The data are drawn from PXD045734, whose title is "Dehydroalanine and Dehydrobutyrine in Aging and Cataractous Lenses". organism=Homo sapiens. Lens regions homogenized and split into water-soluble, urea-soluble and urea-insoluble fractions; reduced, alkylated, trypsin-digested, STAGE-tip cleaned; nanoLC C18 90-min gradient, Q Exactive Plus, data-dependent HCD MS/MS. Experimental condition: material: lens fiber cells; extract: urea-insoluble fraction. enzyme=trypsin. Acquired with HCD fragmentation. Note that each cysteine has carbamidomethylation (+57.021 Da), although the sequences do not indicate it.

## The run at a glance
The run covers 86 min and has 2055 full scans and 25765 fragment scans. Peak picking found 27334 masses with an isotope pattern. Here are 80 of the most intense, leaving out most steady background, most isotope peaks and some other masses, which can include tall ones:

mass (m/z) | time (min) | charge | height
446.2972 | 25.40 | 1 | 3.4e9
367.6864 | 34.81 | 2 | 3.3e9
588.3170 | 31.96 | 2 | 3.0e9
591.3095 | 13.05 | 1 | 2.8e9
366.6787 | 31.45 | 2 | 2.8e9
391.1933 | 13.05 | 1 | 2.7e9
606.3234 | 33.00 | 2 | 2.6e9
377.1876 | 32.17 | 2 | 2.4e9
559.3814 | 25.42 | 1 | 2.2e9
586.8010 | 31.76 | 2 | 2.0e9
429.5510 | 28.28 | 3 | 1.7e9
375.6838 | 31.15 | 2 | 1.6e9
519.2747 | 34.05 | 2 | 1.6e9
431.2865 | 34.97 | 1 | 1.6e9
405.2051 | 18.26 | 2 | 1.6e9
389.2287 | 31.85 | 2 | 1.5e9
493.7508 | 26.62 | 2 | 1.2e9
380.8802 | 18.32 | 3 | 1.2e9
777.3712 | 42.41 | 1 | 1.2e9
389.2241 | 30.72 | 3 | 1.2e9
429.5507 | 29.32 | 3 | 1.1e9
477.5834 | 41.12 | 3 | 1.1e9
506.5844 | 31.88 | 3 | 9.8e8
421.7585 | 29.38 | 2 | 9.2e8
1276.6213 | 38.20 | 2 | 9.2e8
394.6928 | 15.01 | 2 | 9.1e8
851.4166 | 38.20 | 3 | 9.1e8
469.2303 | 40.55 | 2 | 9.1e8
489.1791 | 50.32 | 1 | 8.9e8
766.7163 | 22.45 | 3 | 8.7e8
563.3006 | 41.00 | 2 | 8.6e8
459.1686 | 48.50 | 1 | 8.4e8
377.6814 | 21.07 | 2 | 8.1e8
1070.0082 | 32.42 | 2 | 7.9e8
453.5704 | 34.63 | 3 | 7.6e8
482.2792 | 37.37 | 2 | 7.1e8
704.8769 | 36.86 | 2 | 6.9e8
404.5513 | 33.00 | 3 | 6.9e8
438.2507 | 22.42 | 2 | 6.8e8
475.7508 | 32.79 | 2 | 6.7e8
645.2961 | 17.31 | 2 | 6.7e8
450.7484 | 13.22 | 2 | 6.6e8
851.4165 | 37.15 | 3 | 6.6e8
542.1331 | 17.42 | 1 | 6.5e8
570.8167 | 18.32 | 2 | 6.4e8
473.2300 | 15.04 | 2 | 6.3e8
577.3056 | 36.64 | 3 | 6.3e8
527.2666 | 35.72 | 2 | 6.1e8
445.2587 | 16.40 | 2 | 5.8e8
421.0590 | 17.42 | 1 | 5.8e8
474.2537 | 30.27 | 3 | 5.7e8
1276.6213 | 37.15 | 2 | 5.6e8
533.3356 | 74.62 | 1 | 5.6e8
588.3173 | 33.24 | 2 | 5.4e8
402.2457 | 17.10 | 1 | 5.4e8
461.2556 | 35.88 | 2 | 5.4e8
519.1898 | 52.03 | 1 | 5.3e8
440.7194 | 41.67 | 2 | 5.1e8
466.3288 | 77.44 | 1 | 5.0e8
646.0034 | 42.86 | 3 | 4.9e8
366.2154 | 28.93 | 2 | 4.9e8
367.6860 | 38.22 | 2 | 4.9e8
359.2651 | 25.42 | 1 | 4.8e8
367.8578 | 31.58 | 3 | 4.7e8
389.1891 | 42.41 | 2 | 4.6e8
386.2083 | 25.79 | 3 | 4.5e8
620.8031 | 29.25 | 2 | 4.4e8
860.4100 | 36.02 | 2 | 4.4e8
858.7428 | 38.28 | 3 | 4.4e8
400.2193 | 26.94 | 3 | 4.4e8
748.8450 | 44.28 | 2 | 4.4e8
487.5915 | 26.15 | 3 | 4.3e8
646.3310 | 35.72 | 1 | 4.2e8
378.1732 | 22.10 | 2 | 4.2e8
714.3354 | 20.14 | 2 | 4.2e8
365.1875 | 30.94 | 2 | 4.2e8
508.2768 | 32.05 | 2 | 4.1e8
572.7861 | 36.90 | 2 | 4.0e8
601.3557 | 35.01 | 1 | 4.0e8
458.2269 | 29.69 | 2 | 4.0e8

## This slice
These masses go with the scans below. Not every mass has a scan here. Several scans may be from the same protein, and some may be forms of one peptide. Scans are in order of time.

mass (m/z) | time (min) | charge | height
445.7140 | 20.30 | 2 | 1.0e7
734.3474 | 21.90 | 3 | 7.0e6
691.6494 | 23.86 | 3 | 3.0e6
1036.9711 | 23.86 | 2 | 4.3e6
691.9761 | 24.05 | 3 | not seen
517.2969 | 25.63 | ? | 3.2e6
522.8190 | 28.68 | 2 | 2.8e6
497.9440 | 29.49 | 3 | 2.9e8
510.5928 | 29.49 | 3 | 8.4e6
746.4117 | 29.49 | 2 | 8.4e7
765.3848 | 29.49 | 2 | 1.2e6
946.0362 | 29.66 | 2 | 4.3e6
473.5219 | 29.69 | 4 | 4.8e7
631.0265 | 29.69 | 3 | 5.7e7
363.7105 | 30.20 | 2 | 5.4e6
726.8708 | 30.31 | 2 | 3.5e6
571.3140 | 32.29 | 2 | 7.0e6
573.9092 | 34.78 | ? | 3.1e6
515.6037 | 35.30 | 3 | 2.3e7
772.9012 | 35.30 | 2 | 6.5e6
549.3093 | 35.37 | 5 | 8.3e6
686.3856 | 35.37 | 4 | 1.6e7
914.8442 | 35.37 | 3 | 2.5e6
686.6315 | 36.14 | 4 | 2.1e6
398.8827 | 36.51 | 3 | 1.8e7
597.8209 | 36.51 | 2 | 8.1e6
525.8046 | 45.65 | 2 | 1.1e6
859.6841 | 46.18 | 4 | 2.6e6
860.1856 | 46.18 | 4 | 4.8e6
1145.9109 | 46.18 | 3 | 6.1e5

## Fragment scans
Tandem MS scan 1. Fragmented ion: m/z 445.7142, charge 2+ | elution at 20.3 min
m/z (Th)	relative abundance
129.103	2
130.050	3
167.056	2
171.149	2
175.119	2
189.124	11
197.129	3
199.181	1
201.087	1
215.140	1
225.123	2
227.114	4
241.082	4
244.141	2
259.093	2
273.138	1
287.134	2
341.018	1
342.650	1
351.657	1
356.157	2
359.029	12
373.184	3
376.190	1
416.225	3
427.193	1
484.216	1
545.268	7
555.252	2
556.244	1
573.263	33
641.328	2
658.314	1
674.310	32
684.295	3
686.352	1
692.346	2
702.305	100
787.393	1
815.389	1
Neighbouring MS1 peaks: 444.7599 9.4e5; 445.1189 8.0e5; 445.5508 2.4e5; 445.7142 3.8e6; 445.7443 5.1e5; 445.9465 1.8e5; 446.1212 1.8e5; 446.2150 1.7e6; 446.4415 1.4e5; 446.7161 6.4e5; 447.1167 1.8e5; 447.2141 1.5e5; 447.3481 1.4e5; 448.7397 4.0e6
Fragment annotation: y2+ = 189.124; int. EA = 201.087; b2-NH3+ = 227.114; int. EE-H2O = 241.082; b2+ = 244.141; int. EE = 259.093; b5++ = 287.134; b6-H2O++ = 342.650; b6++ = 351.657; b3-NH3+ = 356.157; b3+ = 373.184; b4-NH3+ = 427.193; a5+ = 545.268; b5-H2O+ = 555.252; b5+ = 573.263; a6+ = 674.310; b6-H2O+ = 684.295; b6+ = 702.305; a7+ = 787.393; b7+ = 815.389
Proposed peptides:
1. SREAEELG (good)
Source protein: Gap junction alpha-8 protein (GJA8, P48165)

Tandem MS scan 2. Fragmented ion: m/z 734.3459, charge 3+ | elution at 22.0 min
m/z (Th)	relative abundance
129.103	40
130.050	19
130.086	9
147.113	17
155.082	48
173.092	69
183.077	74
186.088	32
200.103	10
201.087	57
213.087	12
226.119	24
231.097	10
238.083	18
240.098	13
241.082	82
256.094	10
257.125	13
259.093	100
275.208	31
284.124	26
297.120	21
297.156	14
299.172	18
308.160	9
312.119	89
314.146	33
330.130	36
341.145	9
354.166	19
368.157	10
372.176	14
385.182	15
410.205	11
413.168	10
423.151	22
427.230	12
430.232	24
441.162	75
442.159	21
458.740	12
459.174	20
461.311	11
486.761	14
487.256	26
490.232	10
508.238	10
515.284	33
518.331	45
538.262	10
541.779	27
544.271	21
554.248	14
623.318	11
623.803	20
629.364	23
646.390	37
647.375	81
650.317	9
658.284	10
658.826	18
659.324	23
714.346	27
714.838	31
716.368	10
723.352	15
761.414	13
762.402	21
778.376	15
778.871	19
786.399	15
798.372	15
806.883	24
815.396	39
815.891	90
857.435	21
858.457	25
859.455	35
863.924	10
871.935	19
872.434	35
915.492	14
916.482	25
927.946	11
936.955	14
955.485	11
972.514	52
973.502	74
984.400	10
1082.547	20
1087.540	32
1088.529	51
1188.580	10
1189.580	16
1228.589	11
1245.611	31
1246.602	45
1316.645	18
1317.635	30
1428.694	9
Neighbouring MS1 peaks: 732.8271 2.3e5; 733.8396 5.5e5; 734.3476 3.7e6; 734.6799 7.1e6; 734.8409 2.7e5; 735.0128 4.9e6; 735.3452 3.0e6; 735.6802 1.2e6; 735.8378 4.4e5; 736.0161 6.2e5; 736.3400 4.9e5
Fragment annotation: y1-H2O+ = 129.103; y1-NH3+ = 130.086; y1+ = 147.113; int. GP = 155.082; a2+ = 173.092; b2-H2O+ = 183.077; int. GQ = 186.088; int. QA = 200.103; b2+ = 201.087; int. PD = 213.087; int. EE-CO = 231.097; int. EE-H2O = 241.082; int. QQ = 257.125; int. EE = 259.093; y2+ = 275.208; int. LGQ = 299.172; b3-H2O+ = 312.119; int. GQQ = 314.146; b3+ = 330.130; int. EEL-H2O = 354.166; int. EEL = 372.176; int. GQQA = 385.182; int. LGQQ = 427.230; y8++ = 430.232; b4-H2O+ = 441.162; y9++ = 458.740; b4+ = 459.174; y4+ = 461.311; y10++ = 487.256; y5+ = 518.331; y11++ = 544.271; b5-H2O+ = 554.248; y6-H2O+ = 629.364; y6+ = 647.375; y14-NH3++ = 650.317; y14++ = 658.826; y14++ M+1 = 659.324; y15-NH3++ = 714.346; y7+ = 762.402; y16-NH3++ = 778.376; y17-NH3++ = 806.883; y17++ = 815.396; y8+ = 859.455; y18++ = 871.935; y18++ M+1 = 872.434; y9+ = 916.482; y19-NH3++ = 927.946; y10-H2O+ = 955.485; y10+ = 973.502; y11+ = 1087.540; y12+ = 1188.580; y13-NH3+ = 1228.589; y13+ = 1245.611; y14+ = 1316.645
Proposed peptides:
1. EAEELGQQAGTNGGPDQ(deam)GSVKK (fair)
2. EAEELGQQAGTN(deam)GGPDQGSVKK (speculative)
These differ only in where the modification sits.
Source protein: Gap junction alpha-8 protein (GJA8, P48165)

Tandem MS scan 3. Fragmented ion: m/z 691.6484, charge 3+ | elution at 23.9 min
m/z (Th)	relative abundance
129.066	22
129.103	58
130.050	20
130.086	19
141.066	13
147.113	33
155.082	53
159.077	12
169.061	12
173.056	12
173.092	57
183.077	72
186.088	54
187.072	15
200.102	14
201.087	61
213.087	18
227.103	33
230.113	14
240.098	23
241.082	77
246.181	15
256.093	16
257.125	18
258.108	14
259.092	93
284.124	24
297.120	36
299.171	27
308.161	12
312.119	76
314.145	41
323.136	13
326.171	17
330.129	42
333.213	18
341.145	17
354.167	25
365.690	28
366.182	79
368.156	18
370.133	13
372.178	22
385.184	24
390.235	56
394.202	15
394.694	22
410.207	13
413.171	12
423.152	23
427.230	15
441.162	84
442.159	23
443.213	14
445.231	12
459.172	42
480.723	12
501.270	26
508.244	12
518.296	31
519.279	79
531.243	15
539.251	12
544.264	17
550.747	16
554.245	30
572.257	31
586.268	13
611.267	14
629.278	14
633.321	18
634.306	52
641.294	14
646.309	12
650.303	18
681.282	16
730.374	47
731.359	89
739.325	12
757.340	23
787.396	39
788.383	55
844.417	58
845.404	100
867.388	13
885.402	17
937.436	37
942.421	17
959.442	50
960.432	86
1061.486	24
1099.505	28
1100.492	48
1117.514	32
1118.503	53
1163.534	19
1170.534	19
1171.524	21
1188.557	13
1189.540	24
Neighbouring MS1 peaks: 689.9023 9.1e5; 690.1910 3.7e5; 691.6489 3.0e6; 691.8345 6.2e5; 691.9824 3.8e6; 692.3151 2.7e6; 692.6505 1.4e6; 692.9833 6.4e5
Fragment annotation: int. AG = 129.066; y1-H2O+ = 129.103; y1-NH3+ = 130.086; int. GT-H2O = 141.066; y1+ = 147.113; int. GP = 155.082; int. GT = 159.077; int. N(deam)G = 173.056; a2+ = 173.092; b2-H2O+ = 183.077; int. GQ = 186.088; int. QA = 200.102; b2+ = 201.087; int. PD = 213.087; int. AGT = 230.113; int. EE-H2O = 241.082; y2+ = 246.181; int. QQ = 257.125; int. EE = 259.092; int. LGQ = 299.171; y6-H2O++ = 308.161; b3-H2O+ = 312.119; int. GQQ = 314.145; b3+ = 330.129; y3+ = 333.213; int. PDQ = 341.145; int. EEL-H2O = 354.167; y7++ = 365.690; int. EEL = 372.178; int. GQQA = 385.184; y4+ = 390.235; y8++ = 394.202; int. LGQQ = 427.230; b4-H2O+ = 441.162; int. AEEL = 443.213; b4+ = 459.172; y5-NH3+ = 501.270; y5+ = 518.296; a5+ = 544.264; y12-NH3++ = 550.747; b5-H2O+ = 554.245; b5+ = 572.257; y13-NH3++ = 586.268; b6-H2O+ = 611.267; b6+ = 629.278; y6+ = 633.321; y7+ = 730.374; b7-H2O+ = 739.325; b7+ = 757.340; y8+ = 787.396; y9+ = 844.417; b8-H2O+ = 867.388; b8+ = 885.402; y10-NH3+ = 942.421; y10+ = 959.442; y12-H2O+ = 1099.505; y12-NH3+ = 1100.492; y12+ = 1117.514; y13-H2O+ = 1170.534; y13-NH3+ = 1171.524; y13+ = 1188.557
Proposed peptides:
1. EAEELGQQAGTN(deam)GGPDQGSVK (good)
2. EAEELGQQAGTNGGPDQ(deam)GSVK (speculative)
These differ only in where the modification sits.
Source protein: Gap junction alpha-8 protein (GJA8, P48165)

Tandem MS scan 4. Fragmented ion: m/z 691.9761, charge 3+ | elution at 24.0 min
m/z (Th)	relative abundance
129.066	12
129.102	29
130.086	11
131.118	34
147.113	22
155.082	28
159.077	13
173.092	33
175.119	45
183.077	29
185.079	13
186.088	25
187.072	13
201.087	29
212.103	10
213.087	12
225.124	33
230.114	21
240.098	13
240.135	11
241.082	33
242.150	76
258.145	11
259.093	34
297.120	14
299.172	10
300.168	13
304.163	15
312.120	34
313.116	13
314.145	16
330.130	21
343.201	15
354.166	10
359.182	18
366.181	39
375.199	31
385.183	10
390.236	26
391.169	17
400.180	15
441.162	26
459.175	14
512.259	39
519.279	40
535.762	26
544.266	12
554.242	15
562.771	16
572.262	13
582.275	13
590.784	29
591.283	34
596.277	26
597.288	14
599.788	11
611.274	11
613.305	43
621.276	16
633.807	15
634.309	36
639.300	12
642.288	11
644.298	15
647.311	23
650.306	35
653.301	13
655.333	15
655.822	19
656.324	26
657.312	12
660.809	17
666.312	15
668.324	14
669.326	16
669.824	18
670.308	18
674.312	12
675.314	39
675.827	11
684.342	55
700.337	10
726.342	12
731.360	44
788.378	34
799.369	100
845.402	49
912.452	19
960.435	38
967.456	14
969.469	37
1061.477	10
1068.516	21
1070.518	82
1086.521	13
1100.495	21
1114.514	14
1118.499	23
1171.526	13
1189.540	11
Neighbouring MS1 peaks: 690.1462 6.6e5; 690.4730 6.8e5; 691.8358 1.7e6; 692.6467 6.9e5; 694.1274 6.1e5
Relative to scan 3, this peptide measures about 0.98 Da heavier. The peaks in common include that scan's b2+, b3+, b4+, b5+, y1+ and y4+. Shifted by that mass, divided by the ion's charge: scan 3's y5+ to 519.279, y6+ to 634.309, y7+ to 731.360, y7++ to 366.181, y8+ to 788.378.
Fragment annotation: y1-H2O+ = 129.102; y1-NH3+ = 130.086; y1+ = 147.113; a2+ = 173.092; b2-H2O+ = 183.077; b2+ = 201.087; int. GGP = 212.103; int. AGT = 230.114; int. LGQ = 299.172; b3-H2O+ = 312.120; int. GQQ = 314.145; b3+ = 330.130; y7++ = 366.181; int. GQQA = 385.183; y4+ = 390.236; b4-H2O+ = 441.162; b4+ = 459.175; y5+ = 519.279; a5+ = 544.266; b5-H2O+ = 554.242; b5+ = 572.262; y18+++ = 582.275; b6-H2O+ = 611.274; y6+ = 634.309; y14-H2O++ = 650.306; y7+ = 731.360; y8+ = 788.378; y17-H2O++ = 799.369; y9+ = 845.402; y10+ = 960.435; y11+ = 1061.477; y12-H2O+ = 1100.495; b11+ = 1114.514; y12+ = 1118.499; y13-H2O+ = 1171.526; y13+ = 1189.540
Proposed peptides:
1. EAEELGQQAGTN(deam)GGPDQ(deam)GSVK (firm)
Source protein: Gap junction alpha-8 protein (GJA8, P48165)

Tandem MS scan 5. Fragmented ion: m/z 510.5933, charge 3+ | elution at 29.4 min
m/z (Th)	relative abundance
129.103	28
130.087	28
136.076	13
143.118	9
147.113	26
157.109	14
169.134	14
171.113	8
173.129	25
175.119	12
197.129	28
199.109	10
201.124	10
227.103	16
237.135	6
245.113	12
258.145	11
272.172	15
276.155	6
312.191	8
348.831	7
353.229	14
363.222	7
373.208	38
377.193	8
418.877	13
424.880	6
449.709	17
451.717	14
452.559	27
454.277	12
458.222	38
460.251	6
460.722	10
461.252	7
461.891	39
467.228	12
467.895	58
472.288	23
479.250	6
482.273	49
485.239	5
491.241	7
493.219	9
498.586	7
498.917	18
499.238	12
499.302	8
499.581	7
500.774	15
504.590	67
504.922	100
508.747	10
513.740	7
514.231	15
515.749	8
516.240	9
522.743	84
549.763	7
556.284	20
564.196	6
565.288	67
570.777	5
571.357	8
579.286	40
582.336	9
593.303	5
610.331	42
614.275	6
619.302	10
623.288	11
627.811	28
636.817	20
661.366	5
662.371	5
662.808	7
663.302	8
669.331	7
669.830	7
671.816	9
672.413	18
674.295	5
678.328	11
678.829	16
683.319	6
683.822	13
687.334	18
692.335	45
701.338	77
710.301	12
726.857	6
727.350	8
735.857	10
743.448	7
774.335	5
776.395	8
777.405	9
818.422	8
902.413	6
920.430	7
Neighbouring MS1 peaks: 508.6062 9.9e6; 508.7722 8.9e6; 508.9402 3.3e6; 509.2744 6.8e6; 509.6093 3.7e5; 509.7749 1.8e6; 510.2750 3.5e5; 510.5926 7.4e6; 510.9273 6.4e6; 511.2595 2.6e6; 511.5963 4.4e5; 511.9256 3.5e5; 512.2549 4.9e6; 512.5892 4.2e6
Fragment annotation: y1-H2O+ = 129.103; y1-NH3+ = 130.087; int. LG-CO = 143.118; y1+ = 147.113; int. PV-CO = 169.134; int. LG = 171.113; int. PV = 197.129; int. PE-CO = 199.109; int. PE = 227.103; b2-NH3+ = 237.135; y2-H2O+ = 258.145; y2+ = 276.155; b3+ = 353.229; y3+ = 373.208; y8-H2O++ = 451.717; a4+ = 454.277; y8++ = 460.722; b4+ = 482.273; prec-H2O+++ = 504.590; prec-NH3+++ = 504.922; b9-H2O++ = 513.740; b9-NH3++ = 514.231; y9-H2O++ = 515.749; y9-NH3++ = 516.240; b9++ = 522.743; b10-NH3++ = 570.777; b10++ = 579.286; a5+ = 582.336; b5-NH3+ = 593.303; b5+ = 610.331; b11-NH3++ = 619.302; b11++ = 627.811; y12-H2O++ = 678.328; y12-H2O++ M+1 = 678.829; b12-NH3++ = 683.822; y12++ = 687.334; b12++ = 692.335; y6+ = 710.301
Proposed peptides:
1. RPVEQPLGEIPEK + a calcium ion in place of two protons (+37.947 Da) (site open) (good)
Source protein: Gap junction alpha-8 protein (GJA8, P48165)

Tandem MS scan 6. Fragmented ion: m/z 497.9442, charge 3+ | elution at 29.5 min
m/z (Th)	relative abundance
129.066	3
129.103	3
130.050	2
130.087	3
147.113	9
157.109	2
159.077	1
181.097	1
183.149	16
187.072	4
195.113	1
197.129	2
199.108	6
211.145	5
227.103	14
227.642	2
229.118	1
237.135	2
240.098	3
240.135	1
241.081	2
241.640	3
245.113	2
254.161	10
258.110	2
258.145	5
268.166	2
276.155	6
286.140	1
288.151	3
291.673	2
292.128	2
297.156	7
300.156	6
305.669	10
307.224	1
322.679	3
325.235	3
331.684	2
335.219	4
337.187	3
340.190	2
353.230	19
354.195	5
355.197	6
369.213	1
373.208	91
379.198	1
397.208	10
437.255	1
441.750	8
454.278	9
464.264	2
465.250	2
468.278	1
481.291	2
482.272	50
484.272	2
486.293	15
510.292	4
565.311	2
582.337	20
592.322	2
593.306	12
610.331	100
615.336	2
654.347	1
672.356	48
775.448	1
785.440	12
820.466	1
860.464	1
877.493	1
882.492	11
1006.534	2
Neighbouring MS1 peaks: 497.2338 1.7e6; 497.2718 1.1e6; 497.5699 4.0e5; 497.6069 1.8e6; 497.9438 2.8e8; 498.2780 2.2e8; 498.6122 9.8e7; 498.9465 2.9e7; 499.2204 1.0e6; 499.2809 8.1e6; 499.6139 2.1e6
Against scan 5, the neutral mass is about 37.95 Da lighter. Recurring here: that scan's b3+, b4+, b5+, y1+, y2+ and y3+. Shifted by that mass, divided by the ion's charge: that scan's y6+ to 672.356, y8++ to 441.750.
Fragment annotation: y1-H2O+ = 129.103; y1-NH3+ = 130.087; y1+ = 147.113; int. GE-CO = 159.077; int. PL-CO = 183.149; int. GE = 187.072; int. PV = 197.129; int. PE-CO = 199.108; int. PL = 211.145; int. PE = 227.103; int. VE = 229.118; b2-NH3+ = 237.135; int. EQ-H2O = 240.098; b4++ = 241.640; b2+ = 254.161; int. EQ = 258.110; y2-H2O+ = 258.145; int. PLG = 268.166; y2+ = 276.155; b5-NH3++ = 297.156; int. LGE = 300.156; b5++ = 305.669; a3+ = 325.235; b3-H2O+ = 335.219; int. EIP = 340.190; b3+ = 353.230; b6++ = 354.195; y3-H2O+ = 355.197; y3+ = 373.208; int. PLGE = 397.208; y8++ = 441.750; a4+ = 454.278; b4-H2O+ = 464.264; b4-NH3+ = 465.250; y4-H2O+ = 468.278; b4+ = 482.272; y4+ = 486.293; int. PLGEI = 510.292; a5+ = 582.337; b5-H2O+ = 592.322; b5-NH3+ = 593.306; b5+ = 610.331; y5+ = 615.336; y6-H2O+ = 654.347; y6+ = 672.356; y7+ = 785.440; b7+ = 820.466; b8-NH3+ = 860.464; b8+ = 877.493; y8+ = 882.492; b9+ = 1006.534
Proposed peptides:
1. RPVEQPLGEIPEK (firm)
Source protein: Gap junction alpha-8 protein (GJA8, P48165)

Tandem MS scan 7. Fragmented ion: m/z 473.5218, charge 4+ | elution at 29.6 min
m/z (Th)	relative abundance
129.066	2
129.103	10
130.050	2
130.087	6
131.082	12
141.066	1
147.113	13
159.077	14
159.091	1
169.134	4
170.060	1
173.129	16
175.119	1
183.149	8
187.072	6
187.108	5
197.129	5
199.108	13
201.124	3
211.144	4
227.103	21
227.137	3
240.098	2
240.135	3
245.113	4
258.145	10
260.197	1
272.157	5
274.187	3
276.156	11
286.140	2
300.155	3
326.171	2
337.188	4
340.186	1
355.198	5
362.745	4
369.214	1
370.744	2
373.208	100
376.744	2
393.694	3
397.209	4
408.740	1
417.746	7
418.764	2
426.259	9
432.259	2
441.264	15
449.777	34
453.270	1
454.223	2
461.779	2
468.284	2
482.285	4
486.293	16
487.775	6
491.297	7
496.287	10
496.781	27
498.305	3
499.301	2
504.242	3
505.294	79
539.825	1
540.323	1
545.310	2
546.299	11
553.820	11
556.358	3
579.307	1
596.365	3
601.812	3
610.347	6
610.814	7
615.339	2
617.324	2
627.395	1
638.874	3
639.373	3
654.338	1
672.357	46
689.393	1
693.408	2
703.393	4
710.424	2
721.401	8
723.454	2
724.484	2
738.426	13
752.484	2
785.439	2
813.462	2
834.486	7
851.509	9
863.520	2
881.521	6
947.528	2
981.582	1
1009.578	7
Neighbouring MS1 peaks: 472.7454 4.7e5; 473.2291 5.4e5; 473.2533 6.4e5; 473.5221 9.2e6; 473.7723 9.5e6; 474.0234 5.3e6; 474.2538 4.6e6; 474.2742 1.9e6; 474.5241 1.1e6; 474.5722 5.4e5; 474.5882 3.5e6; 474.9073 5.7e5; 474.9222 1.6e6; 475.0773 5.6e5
Relative to scan 6, this peptide measures about 399.25 Da heavier. The peaks in common include that scan's y1+, y2+, y3+, y4+, y5+, y6+ and y7+. Shifted by that mass, divided by the ion's charge: that scan's b3+ to 752.484 (b7+ here), b4+ to 881.521 (b8+ here), b4++ to 441.264 (b8++ here), b5+ to 1009.578 (b9+ here), b5++ to 505.294 (b9++ here).
Fragment annotation: y1-H2O+ = 129.103; y1-NH3+ = 130.087; a2+ = 131.082; b2-H2O+ = 141.066; y1+ = 147.113; b2+ = 159.077; int. PV-CO = 169.134; int. PL-CO = 183.149; int. GE = 187.072; y3++ = 187.108; int. PV = 197.129; int. PE-CO = 199.108; int. PL = 211.144; int. PE = 227.103; y2-H2O+ = 258.145; y2+ = 276.156; int. LGE = 300.155; int. PVE = 326.171; int. EIP = 340.186; y3-H2O+ = 355.198; y3+ = 373.208; b7++ = 376.744; int. PLGE = 397.209; b8-H2O++ = 432.259; b8++ = 441.264; y4-H2O+ = 468.284; y4+ = 486.293; b9-H2O++ = 496.287; b9-NH3++ = 496.781; b9++ = 505.294; b10-NH3++ = 545.310; b10++ = 553.820; b5+ = 556.358; y5+ = 615.339; b12++ = 638.874; b12++ M+1 = 639.373; y6+ = 672.357; b13++ = 703.393; a7+ = 724.484; b7+ = 752.484; y7+ = 785.439; b8+ = 881.521; a9+ = 981.582; b9+ = 1009.578
Proposed peptides:
1. SALKRPVEQPLGEIPEK (firm)
Source protein: Gap junction alpha-8 protein (GJA8, P48165)

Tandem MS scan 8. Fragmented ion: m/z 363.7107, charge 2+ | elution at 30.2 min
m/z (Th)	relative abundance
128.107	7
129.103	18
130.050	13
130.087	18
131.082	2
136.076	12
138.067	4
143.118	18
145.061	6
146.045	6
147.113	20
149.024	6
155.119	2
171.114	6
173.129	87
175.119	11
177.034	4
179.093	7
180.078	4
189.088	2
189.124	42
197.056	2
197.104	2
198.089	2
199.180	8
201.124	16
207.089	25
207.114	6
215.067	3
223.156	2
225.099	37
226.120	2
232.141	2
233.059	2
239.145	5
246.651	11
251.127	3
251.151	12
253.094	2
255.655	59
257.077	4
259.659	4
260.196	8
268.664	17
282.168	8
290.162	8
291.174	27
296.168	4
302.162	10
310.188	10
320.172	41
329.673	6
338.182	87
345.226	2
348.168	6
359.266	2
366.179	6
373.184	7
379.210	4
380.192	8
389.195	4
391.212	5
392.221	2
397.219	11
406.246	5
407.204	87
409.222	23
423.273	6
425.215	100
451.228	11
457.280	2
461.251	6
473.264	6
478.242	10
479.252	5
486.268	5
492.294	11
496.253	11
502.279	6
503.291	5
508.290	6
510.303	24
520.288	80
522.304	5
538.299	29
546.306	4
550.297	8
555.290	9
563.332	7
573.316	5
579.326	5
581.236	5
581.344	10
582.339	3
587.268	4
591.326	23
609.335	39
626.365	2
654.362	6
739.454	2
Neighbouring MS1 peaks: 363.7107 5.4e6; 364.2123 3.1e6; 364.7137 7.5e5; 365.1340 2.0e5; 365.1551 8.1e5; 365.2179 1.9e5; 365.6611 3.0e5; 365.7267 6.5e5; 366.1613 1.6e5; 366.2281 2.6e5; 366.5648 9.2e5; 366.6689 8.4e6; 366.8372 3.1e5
Fragment annotation: y2-H2O+ = 171.114; a2+ = 173.129; y2+ = 189.124; int. HS-CO = 197.104; b2+ = 201.124; int. HS-H2O = 207.089; int. LH-CO = 223.156; int. HS = 225.099; int. LH = 251.151; b6-H2O++ = 296.168; a3+ = 310.188; b3-H2O+ = 320.172; b3+ = 338.182; a4+ = 397.219; b4-H2O+ = 407.204; int. HSIA = 409.222; b4+ = 425.215; y5-H2O+ = 508.290; a5+ = 510.303; b5-H2O+ = 520.288; b5+ = 538.299; a6+ = 581.344; b6-H2O+ = 591.326; b6+ = 609.335
Proposed peptides:
1. SLHSIAV (good)
Source protein: Gap junction alpha-8 protein (GJA8, P48165)

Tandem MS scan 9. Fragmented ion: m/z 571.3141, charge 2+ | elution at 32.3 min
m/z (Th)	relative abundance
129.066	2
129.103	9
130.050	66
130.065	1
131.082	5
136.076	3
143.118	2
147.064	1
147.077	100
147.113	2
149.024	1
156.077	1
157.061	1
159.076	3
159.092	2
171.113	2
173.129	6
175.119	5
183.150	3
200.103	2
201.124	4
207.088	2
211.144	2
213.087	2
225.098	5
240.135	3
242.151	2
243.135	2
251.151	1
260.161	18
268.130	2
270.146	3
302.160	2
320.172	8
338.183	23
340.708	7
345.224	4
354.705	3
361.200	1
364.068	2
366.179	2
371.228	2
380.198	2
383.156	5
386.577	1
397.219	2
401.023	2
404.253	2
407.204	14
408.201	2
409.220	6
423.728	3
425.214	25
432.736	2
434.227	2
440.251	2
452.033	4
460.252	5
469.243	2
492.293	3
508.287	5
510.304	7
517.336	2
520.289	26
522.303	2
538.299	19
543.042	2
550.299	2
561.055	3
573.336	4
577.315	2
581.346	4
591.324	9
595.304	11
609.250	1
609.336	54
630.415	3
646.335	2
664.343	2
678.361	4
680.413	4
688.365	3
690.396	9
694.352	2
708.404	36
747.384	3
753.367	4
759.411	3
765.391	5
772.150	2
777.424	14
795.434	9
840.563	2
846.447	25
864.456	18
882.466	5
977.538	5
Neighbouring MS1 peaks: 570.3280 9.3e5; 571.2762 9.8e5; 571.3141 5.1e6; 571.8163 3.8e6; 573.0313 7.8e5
Against scan 8, this peptide measures about 415.21 Da heavier. The peaks in common include scan 8's b2+, b3+, b4+, b5+ and b6+.
Fragment annotation: y1-H2O+ = 129.066; y1-NH3+ = 130.050; int. AV-CO = 143.118; y1+ = 147.077; int. AV = 171.113; a2+ = 173.129; b2+ = 201.124; int. HS-H2O = 207.088; int. HS = 225.098; y2-H2O+ = 242.151; y2-NH3+ = 243.135; int. LH = 251.151; y2+ = 260.161; b3-H2O+ = 320.172; b3+ = 338.183; b7++ = 354.705; int. SIAV = 371.228; a4+ = 397.219; b4-H2O+ = 407.204; int. HSIA = 409.220; b4+ = 425.214; b9-H2O++ = 432.736; y4+ = 434.227; a5+ = 510.304; b5-H2O+ = 520.289; b5+ = 538.299; b6-H2O+ = 591.324; b6+ = 609.336; a7+ = 680.413; b7-H2O+ = 690.396; b7+ = 708.404; b8-H2O+ = 777.424; b8+ = 795.434; b9-H2O+ = 864.456; b9+ = 882.466; b10-H2O+ = 977.538
Proposed peptides:
1. SLHSIAVSSIQ (firm)
Source protein: Gap junction alpha-8 protein (GJA8, P48165)

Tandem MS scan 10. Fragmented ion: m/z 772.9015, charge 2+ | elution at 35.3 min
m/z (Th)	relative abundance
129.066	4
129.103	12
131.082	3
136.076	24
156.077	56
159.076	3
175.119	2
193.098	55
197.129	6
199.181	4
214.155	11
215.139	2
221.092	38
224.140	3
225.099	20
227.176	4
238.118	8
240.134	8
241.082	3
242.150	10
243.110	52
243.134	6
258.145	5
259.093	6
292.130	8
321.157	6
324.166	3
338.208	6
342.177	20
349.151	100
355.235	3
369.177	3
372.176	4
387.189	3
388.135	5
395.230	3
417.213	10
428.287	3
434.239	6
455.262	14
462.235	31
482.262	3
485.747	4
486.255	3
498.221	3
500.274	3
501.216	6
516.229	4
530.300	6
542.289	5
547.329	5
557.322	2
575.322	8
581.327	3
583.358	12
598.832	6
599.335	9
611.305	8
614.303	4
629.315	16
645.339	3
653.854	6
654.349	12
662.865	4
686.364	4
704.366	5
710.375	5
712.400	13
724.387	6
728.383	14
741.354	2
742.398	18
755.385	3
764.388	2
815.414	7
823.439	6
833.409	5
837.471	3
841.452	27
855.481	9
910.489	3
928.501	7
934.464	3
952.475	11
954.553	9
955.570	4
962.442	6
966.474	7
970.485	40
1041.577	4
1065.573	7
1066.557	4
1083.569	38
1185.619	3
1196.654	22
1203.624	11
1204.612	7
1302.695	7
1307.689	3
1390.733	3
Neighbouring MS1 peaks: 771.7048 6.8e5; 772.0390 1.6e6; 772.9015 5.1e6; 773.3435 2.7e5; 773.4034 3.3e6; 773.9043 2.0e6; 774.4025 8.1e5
Fragment annotation: imm Y = 136.076; y1+ = 156.077; a2+ = 193.098; int. LL-CO = 199.181; int. QL-CO = 214.155; int. LE-CO = 215.139; b2+ = 221.092; y2-H2O+ = 225.099; int. LL = 227.176; int. EK-H2O = 240.134; int. EE-H2O = 241.082; int. QL = 242.150; y2+ = 243.110; int. LE = 243.134; int. EK = 258.145; int. EE = 259.093; int. YQ = 292.130; a3+ = 321.157; y3-H2O+ = 324.166; y3+ = 342.177; b3+ = 349.151; int. QLL = 355.235; int. EEK-H2O = 369.177; int. LEE = 372.176; int. EEK = 387.189; int. EEE = 388.135; int. KIVS = 428.287; a4+ = 434.239; y4+ = 455.262; b4+ = 462.235; y8++ = 485.747; int. EEKI = 500.274; int. EEEK = 516.229; y9++ = 542.289; a5+ = 547.329; b5+ = 575.322; y5+ = 583.358; y10++ = 598.832; y11-H2O++ = 653.854; y11-NH3++ = 654.349; y11++ = 662.865; b6+ = 704.366; y6+ = 712.400; prec-NH3++ = 764.388; y7-H2O+ = 823.439; b7+ = 833.409; y8-H2O+ = 952.475; b8+ = 962.442; y8+ = 970.485; y9+ = 1083.569; b10-H2O+ = 1185.619; y10+ = 1196.654; b10+ = 1203.624; b11+ = 1302.695; y11-NH3+ = 1307.689
Proposed peptides:
1. GYQLLEEEKIVSH (firm)
Source protein: Gap junction alpha-8 protein (GJA8, P48165)

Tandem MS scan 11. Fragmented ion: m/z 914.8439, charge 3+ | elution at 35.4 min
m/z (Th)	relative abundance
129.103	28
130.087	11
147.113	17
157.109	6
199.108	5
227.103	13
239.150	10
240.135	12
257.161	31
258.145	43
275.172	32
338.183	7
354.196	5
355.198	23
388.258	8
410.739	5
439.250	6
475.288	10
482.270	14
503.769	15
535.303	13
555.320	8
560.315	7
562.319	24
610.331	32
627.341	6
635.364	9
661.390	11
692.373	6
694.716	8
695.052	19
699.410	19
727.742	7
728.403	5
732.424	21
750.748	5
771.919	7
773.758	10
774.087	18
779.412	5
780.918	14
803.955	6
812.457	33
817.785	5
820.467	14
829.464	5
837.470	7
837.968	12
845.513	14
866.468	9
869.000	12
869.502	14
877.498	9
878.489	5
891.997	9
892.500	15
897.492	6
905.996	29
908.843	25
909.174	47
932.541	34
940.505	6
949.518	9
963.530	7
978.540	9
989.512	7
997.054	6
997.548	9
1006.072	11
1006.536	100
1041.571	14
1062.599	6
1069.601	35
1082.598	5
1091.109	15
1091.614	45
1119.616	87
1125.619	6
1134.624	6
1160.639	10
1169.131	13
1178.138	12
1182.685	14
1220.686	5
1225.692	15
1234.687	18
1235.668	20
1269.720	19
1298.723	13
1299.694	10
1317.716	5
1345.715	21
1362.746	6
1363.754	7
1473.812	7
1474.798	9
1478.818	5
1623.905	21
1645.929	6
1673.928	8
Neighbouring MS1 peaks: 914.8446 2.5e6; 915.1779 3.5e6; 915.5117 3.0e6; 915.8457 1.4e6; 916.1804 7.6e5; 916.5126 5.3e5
Compared with scan 6, this peptide measures about 1250.70 Da heavier. The peaks in common include that scan's b4+, b5+, b6++, b7+, b8+, b9+ and y1+. Moved by the same mass: scan 6's y3+ to 1623.905 (y15+ here).
Fragment annotation: y1-H2O+ = 129.103; y1-NH3+ = 130.087; y1+ = 147.113; int. PE-CO = 199.108; int. PE = 227.103; y2-H2O+ = 257.161; y2-NH3+ = 258.145; y2+ = 275.172; int. SLH = 338.183; b6++ = 354.196; int. PEK = 355.198; y3+ = 388.258; b7++ = 410.739; b8++ = 439.250; y4+ = 475.288; b4+ = 482.270; b9++ = 503.769; y10++ = 535.303; b10++ = 560.315; y5+ = 562.319; b5+ = 610.331; y12++ = 635.364; y6+ = 661.390; int. PEKSLH = 692.373; y13++ = 699.410; b13-H2O++ = 728.403; y7+ = 732.424; b14-H2O++ = 771.919; b14++ = 780.918; y15-NH3++ = 803.955; y15++ = 812.457; b7+ = 820.467; b15++ = 837.470; b15++ M+1 = 837.968; y8+ = 845.513; y16++ = 869.000; y16++ M+1 = 869.502; b8+ = 877.498; b16-NH3++ = 897.492; b16++ = 905.996; prec-H2O+++ = 908.843; prec-NH3+++ = 909.174; y9+ = 932.541; b17-H2O++ = 940.505; b17++ = 949.518; a9+ = 978.540; b9-NH3+ = 989.512; b18-H2O++ = 997.054; b18-NH3++ = 997.548; b9+ = 1006.536; b19++ = 1041.571; y10+ = 1069.601; b20-NH3++ = 1082.598; b20++ = 1091.109; b10+ = 1119.616; b21-H2O++ = 1125.619; b21++ = 1134.624; b22-H2O++ = 1169.131; b22++ = 1178.138; y11+ = 1182.685; b23++ = 1234.687; y12+ = 1269.720; b24++ = 1298.723; a12+ = 1317.716; b12+ = 1345.715; b13+ = 1473.812; y15+ = 1623.905; a15+ = 1645.929; b15+ = 1673.928
Proposed peptides:
1. RPVEQPLGEIPEKSLHSIAVSSIQK (firm)
Source protein: Gap junction alpha-8 protein (GJA8, P48165)

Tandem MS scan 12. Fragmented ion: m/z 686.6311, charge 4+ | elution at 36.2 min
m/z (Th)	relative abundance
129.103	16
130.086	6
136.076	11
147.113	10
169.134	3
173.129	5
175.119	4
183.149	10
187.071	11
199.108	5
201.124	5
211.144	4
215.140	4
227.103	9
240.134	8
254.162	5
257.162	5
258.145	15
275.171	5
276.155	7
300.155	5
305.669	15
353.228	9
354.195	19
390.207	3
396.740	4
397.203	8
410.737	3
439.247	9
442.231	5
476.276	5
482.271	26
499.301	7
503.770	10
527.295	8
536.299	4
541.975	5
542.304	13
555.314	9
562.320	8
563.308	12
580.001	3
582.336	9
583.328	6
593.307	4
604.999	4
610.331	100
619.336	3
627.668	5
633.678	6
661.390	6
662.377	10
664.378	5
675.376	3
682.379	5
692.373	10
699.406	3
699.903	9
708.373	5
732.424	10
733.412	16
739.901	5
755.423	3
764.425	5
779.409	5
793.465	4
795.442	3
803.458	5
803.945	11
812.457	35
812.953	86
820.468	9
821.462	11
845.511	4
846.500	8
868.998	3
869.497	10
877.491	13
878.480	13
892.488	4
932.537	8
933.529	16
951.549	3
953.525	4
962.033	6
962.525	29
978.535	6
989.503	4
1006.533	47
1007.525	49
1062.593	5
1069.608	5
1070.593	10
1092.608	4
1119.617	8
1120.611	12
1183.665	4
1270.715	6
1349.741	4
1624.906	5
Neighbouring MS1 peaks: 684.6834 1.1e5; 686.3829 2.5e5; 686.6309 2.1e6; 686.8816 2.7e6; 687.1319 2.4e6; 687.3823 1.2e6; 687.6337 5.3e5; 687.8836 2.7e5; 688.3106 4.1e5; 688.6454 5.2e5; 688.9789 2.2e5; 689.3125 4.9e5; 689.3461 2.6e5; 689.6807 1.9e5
Relative to scan 11, this peptide measures about 0.99 Da heavier. Shared peaks include scan 11's b7+, b7++, b8+, b8++, b9+, b9++, b10+ and y1+. Moved by the same mass: that scan's y2+ to 276.155, y4+ to 476.276, y5+ to 563.308, y6+ to 662.377, y7+ to 733.412.
Fragment annotation: y1-H2O+ = 129.103; y1-NH3+ = 130.086; y1+ = 147.113; int. SL-CO = 173.129; int. PL-CO = 183.149; int. GE = 187.071; int. PE-CO = 199.108; int. SL = 201.124; int. PL = 211.144; int. PE = 227.103; b2+ = 254.162; y2-H2O+ = 258.145; y2+ = 276.155; int. LGE = 300.155; b5++ = 305.669; b3+ = 353.228; b6++ = 354.195; b7++ = 410.737; b8++ = 439.247; int. PEKS = 442.231; y4+ = 476.276; b4+ = 482.271; b9++ = 503.770; y15+++ = 542.304; int. PEKSL = 555.314; y5+ = 563.308; y16+++ = 580.001; a5+ = 582.336; y11-H2O++ = 583.328; b5-NH3+ = 593.307; b5+ = 610.331; y6+ = 662.377; prec-NH3++++ = 682.379; int. PEKSLH = 692.373; y13++ = 699.903; y7+ = 733.412; y14-H2O++ = 755.423; y14++ = 764.425; y15-H2O++ = 803.945; y15++ = 812.953; b7+ = 820.468; y8+ = 846.500; y16++ = 869.497; b8+ = 877.491; y9+ = 933.529; y18-H2O++ = 953.525; y18++ = 962.525; a9+ = 978.535; b9-NH3+ = 989.503; b9+ = 1006.533; y10+ = 1070.593; b10+ = 1119.617; y11+ = 1183.665; y12+ = 1270.715; y15+ = 1624.906
Proposed peptides:
1. RPVEQPLGEIPEKSLHSIAVSSIQ(deam)K (tentative)
Source protein: Gap junction alpha-8 protein (GJA8, P48165), if the peptide is right

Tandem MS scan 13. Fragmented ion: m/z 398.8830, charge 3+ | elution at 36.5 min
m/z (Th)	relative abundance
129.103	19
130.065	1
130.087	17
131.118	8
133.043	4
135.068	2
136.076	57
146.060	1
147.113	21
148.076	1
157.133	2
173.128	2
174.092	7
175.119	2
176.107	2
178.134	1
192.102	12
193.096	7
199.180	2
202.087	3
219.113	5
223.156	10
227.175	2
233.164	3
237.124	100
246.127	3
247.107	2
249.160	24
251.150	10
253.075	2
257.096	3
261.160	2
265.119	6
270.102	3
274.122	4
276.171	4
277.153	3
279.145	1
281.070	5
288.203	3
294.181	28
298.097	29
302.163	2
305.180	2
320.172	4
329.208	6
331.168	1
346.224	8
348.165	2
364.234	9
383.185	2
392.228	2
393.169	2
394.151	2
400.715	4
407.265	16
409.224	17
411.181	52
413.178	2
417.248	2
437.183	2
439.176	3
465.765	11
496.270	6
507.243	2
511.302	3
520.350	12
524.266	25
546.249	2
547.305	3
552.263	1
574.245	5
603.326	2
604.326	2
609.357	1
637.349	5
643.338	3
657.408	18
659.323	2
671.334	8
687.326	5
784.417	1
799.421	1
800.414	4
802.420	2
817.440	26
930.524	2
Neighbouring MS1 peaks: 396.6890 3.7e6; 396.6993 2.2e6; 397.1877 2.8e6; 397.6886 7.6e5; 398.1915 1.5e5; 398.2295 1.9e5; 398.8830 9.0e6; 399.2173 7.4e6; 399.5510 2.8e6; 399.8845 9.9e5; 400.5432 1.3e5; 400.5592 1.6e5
Fragment annotation: y1-H2O+ = 129.103; y1-NH3+ = 130.087; imm C(cam) = 133.043; imm Y = 136.076; y1+ = 147.113; int. II-CO = 199.180; int. HI-CO = 223.156; int. II = 227.175; int. IF-CO = 233.164; a2+ = 237.124; int. IC-CO = 246.127; b2-H2O+ = 247.107; int. HI = 251.150; int. IF = 261.160; b2+ = 265.119; int. CH-CO = 270.102; int. IC = 274.122; y2-H2O+ = 276.171; y2-NH3+ = 277.153; y2+ = 294.181; int. CH = 298.097; y5++ = 329.208; int. HII = 364.234; y6-NH3++ = 400.715; y3+ = 407.265; y6++ = 409.224; int. ICH = 411.181; int. YIC = 437.183; y7++ = 465.765; int. HIIF = 511.302; y4+ = 520.350; int. ICHI = 524.266; int. YICH = 574.245; y5+ = 657.408; y6-NH3+ = 800.414; y6+ = 817.440; y7+ = 930.524
Proposed peptides:
1. TYICHIIFK (firm)
Source protein: Gap junction alpha-8 protein (GJA8, P48165)

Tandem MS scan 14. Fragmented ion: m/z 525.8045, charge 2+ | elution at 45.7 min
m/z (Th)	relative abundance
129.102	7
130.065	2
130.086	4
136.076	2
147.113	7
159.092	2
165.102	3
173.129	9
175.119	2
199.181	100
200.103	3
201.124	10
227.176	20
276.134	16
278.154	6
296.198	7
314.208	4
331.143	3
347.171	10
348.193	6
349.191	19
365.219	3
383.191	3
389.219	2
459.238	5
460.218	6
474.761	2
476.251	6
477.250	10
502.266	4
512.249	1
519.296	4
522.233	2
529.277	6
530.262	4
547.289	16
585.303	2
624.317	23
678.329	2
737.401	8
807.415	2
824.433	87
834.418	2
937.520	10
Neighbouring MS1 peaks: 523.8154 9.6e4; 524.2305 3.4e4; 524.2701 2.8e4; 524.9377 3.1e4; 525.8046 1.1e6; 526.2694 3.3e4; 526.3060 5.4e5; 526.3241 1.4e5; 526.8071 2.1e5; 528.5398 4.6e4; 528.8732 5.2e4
Fragment annotation: y1-H2O+ = 129.102; y1-NH3+ = 130.086; y1+ = 147.113; int. IS-CO = 173.129; a2+ = 199.181; int. QA = 200.103; int. IS = 201.124; b2+ = 227.176; int. FQ = 276.134; y2+ = 278.154; b3-H2O+ = 296.198; b3+ = 314.208; int. QAM = 331.143; int. FQA = 347.171; int. SLF = 348.193; y3+ = 349.191; int. LFQ = 389.219; y4-H2O+ = 459.238; y4-NH3+ = 460.218; int. SLFQ = 476.251; y4+ = 477.250; y5+ = 624.317; y6+ = 737.401; y7-NH3+ = 807.415; y7+ = 824.433; y8+ = 937.520
Proposed peptides:
1. LISLFQAMK (firm)
Source protein: Plectin (PLEC, Q15149)

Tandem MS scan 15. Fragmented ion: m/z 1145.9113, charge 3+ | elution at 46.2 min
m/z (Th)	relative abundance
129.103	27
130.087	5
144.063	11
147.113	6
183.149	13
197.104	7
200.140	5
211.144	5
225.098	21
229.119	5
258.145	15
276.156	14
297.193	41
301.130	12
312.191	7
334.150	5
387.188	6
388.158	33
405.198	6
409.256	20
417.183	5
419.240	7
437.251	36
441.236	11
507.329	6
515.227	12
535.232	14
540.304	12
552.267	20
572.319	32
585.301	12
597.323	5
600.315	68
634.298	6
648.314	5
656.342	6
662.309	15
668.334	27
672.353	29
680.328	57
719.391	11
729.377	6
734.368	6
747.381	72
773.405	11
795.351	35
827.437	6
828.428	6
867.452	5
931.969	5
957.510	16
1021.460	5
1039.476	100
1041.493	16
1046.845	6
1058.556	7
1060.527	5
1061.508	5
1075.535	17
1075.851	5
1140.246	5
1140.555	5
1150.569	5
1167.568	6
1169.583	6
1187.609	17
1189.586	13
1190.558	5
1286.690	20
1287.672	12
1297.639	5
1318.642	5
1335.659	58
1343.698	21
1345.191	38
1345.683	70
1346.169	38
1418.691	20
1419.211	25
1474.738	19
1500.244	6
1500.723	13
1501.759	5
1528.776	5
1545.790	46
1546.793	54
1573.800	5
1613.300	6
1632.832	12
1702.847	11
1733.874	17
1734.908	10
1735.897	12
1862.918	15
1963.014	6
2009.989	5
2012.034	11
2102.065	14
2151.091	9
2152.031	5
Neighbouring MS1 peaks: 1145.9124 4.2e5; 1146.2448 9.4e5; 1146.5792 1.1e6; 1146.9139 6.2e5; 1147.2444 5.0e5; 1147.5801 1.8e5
Fragment annotation: y1-H2O+ = 129.103; y1-NH3+ = 130.087; y1+ = 147.113; int. PL-CO = 183.149; int. SH-CO = 197.104; int. AK = 200.140; int. PL = 211.144; int. SH = 225.098; int. EV = 229.119; y2-H2O+ = 258.145; y2+ = 276.156; int. PAK = 297.193; int. HY = 301.130; int. PLT = 312.191; y3-H2O+ = 387.188; y3+ = 405.198; a4+ = 409.256; int. EVGM = 417.183; b4-H2O+ = 419.240; b4+ = 437.251; int. PLTE = 441.236; int. PLPAK = 507.329; y4-NH3+ = 535.232; int. PLTEV = 540.304; y4+ = 552.267; a5+ = 572.319; b10-H2O++ = 585.301; int. PLTEVG = 597.323; b5+ = 600.315; int. PAKPFN(deam) = 656.342; y5-H2O+ = 662.309; y11++ = 668.334; b12++ = 672.353; y5+ = 680.328; a6+ = 719.391; b6-H2O+ = 729.377; b6+ = 747.381; y13++ = 773.405; y6+ = 795.351; y15++ = 867.452; y16++ = 931.969; b8+ = 957.510; y8-H2O+ = 1021.460; y8+ = 1039.476; b9+ = 1058.556; y19++ = 1075.535; prec-NH3+++ = 1140.246; y9+ = 1167.568; b10+ = 1187.609; y21++ = 1189.586; b11+ = 1286.690; y11-NH3+ = 1318.642; y11+ = 1335.659; b12+ = 1343.698; y24++ = 1345.191; y24++ M+1 = 1345.683; y25++ = 1418.691; b13+ = 1474.738; y26++ = 1500.244; y13-NH3+ = 1528.776; y13+ = 1545.790; y13+ M+1 = 1546.793; b14+ = 1573.800; y14+ = 1632.832; b15+ = 1702.847; y15+ = 1733.874; y16+ = 1862.918
Proposed peptides:
1. IVSHYFPLTEVGMVETSPLPAKPFN(deam)QFEEK (firm)
Source protein: Gap junction alpha-8 protein (GJA8, P48165)

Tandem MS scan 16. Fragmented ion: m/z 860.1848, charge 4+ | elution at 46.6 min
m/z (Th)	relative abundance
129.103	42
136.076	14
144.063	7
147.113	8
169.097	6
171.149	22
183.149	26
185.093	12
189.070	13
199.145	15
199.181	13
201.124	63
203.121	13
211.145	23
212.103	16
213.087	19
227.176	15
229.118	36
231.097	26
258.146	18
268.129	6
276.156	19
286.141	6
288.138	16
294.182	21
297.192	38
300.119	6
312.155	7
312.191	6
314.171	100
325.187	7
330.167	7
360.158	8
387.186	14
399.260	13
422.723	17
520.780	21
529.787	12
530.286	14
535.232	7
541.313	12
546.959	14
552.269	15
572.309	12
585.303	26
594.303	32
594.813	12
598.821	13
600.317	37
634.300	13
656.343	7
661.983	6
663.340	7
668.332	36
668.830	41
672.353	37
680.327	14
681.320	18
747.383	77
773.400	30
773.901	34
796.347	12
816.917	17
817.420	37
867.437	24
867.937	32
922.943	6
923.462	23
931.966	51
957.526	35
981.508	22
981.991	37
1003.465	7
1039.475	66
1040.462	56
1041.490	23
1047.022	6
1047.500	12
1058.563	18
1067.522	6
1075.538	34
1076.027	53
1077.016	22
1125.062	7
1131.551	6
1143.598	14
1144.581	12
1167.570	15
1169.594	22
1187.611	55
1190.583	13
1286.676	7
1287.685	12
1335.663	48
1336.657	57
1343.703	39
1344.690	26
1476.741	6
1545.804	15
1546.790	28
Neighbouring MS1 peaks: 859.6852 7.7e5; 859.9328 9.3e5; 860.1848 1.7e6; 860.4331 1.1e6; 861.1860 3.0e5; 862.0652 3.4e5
Fragment annotation: y1-H2O+ = 129.103; imm Y = 136.076; y1+ = 147.113; int. PA = 169.097; int. PL-CO = 183.149; int. SP = 185.093; int. GM = 189.070; int. EV-CO = 201.124; int. PL = 211.145; int. TE-H2O = 213.087; int. EV = 229.118; int. TE = 231.097; y2-H2O+ = 258.146; int. EVG-H2O = 268.129; y2+ = 276.156; int. EVG = 286.141; int. VGM = 288.138; int. PLT-H2O = 294.182; int. PAK = 297.192; int. TEV-H2O = 312.155; int. PLT = 312.191; int. TEV = 330.167; int. MVE = 360.158; y3-H2O+ = 387.186; b7++ = 422.723; b9-H2O++ = 520.780; b9++ = 529.787; b9++ M+1 = 530.286; y4-NH3+ = 535.232; int. PAKPF = 541.313; y4+ = 552.269; b10-H2O++ = 585.303; b10++ = 594.303; b5+ = 600.317; int. PAKPFN(deam) = 656.343; b12-H2O++ = 663.340; y11++ = 668.332; y11++ M+1 = 668.830; b12++ = 672.353; y5+ = 680.327; b6+ = 747.383; y13++ = 773.400; y13++ M+1 = 773.901; y14++ = 816.917; y14++ M+1 = 817.420; y15++ = 867.437; y15++ M+1 = 867.937; y16-H2O++ = 922.943; y16-NH3++ = 923.462; y16++ = 931.966; b8+ = 957.526; y17++ = 981.508; y8+ = 1039.475; y18++ = 1047.022; b9+ = 1058.563; y19++ = 1075.538; y20++ = 1125.062; y9+ = 1167.570; b10-H2O+ = 1169.594; b10+ = 1187.611; b11+ = 1286.676; b11+ M+1 = 1287.685; y11+ = 1335.663; y24-NH3++ = 1336.657; b12+ = 1343.703; y13+ = 1545.804
Proposed peptides:
1. IVSHYFPLTEVGMVETSPLPAKPFN(deam)QFEEK selected as M+2 (good)
2. IVSHYFPLTEVGMVETSPLPAKPFNQ(deam)FEEK selected as M+2 (speculative)
Source protein: Gap junction alpha-8 protein (GJA8, P48165)

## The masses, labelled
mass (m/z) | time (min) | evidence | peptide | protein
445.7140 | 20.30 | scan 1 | SREAEELG | GJA8
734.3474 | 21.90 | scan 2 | EAEELGQQAGTNGGPDQ(deam)GSVKK (site uncertain) | GJA8
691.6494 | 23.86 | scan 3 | EAEELGQQAGTN(deam)GGPDQGSVK (site uncertain) | GJA8
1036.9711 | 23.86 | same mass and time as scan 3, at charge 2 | EAEELGQQAGTN(deam)GGPDQGSVK (site uncertain) | GJA8
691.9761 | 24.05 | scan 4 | EAEELGQQAGTN(deam)GGPDQ(deam)GSVK | GJA8
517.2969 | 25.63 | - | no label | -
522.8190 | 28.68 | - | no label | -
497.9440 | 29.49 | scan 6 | RPVEQPLGEIPEK | GJA8
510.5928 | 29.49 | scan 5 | RPVEQPLGEIPEK plus a calcium ion in place of two protons (+37.947 Da), site not determined | GJA8
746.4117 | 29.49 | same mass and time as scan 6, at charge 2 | RPVEQPLGEIPEK | GJA8
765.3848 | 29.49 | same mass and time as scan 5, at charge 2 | RPVEQPLGEIPEK with a calcium ion in place of two protons (+37.947 Da) (unlocalised) | GJA8
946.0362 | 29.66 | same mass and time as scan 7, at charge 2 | SALKRPVEQPLGEIPEK | GJA8
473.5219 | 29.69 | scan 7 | SALKRPVEQPLGEIPEK | GJA8
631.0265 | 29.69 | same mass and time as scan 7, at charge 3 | SALKRPVEQPLGEIPEK | GJA8
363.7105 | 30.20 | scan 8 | SLHSIAV | GJA8
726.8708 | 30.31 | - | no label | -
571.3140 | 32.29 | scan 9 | SLHSIAVSSIQ | GJA8
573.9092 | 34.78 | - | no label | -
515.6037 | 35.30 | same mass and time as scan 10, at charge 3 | GYQLLEEEKIVSH | GJA8
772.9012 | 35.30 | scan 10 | GYQLLEEEKIVSH | GJA8
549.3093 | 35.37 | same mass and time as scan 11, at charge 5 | RPVEQPLGEIPEKSLHSIAVSSIQK | GJA8
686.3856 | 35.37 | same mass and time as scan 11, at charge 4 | RPVEQPLGEIPEKSLHSIAVSSIQK | GJA8
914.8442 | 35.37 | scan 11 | RPVEQPLGEIPEKSLHSIAVSSIQK | GJA8
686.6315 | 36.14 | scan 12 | RPVEQPLGEIPEKSLHSIAVSSIQ(deam)K (uncertain) | GJA8, if the peptide is right
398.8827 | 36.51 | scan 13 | TYICHIIFK | GJA8
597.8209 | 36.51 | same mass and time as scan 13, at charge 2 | TYICHIIFK | GJA8
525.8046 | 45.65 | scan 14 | LISLFQAMK | PLEC
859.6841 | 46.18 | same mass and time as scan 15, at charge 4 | IVSHYFPLTEVGMVETSPLPAKPFN(deam)QFEEK | GJA8
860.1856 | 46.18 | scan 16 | IVSHYFPLTEVGMVETSPLPAKPFN(deam)QFEEK selected as M+2 | GJA8
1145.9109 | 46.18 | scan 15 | IVSHYFPLTEVGMVETSPLPAKPFN(deam)QFEEK | GJA8

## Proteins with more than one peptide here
- Scans 1, 2, 3, 4, 5, 6, 7, 8, 9, 10, 11, 13, 15 and 16: 11 peptides of Gap junction alpha-8 protein (GJA8, P48165). These scans cover residues 108-131, 150-158, 234-262 and 265-303 of its 433 residues. Scan 12 may belong here too.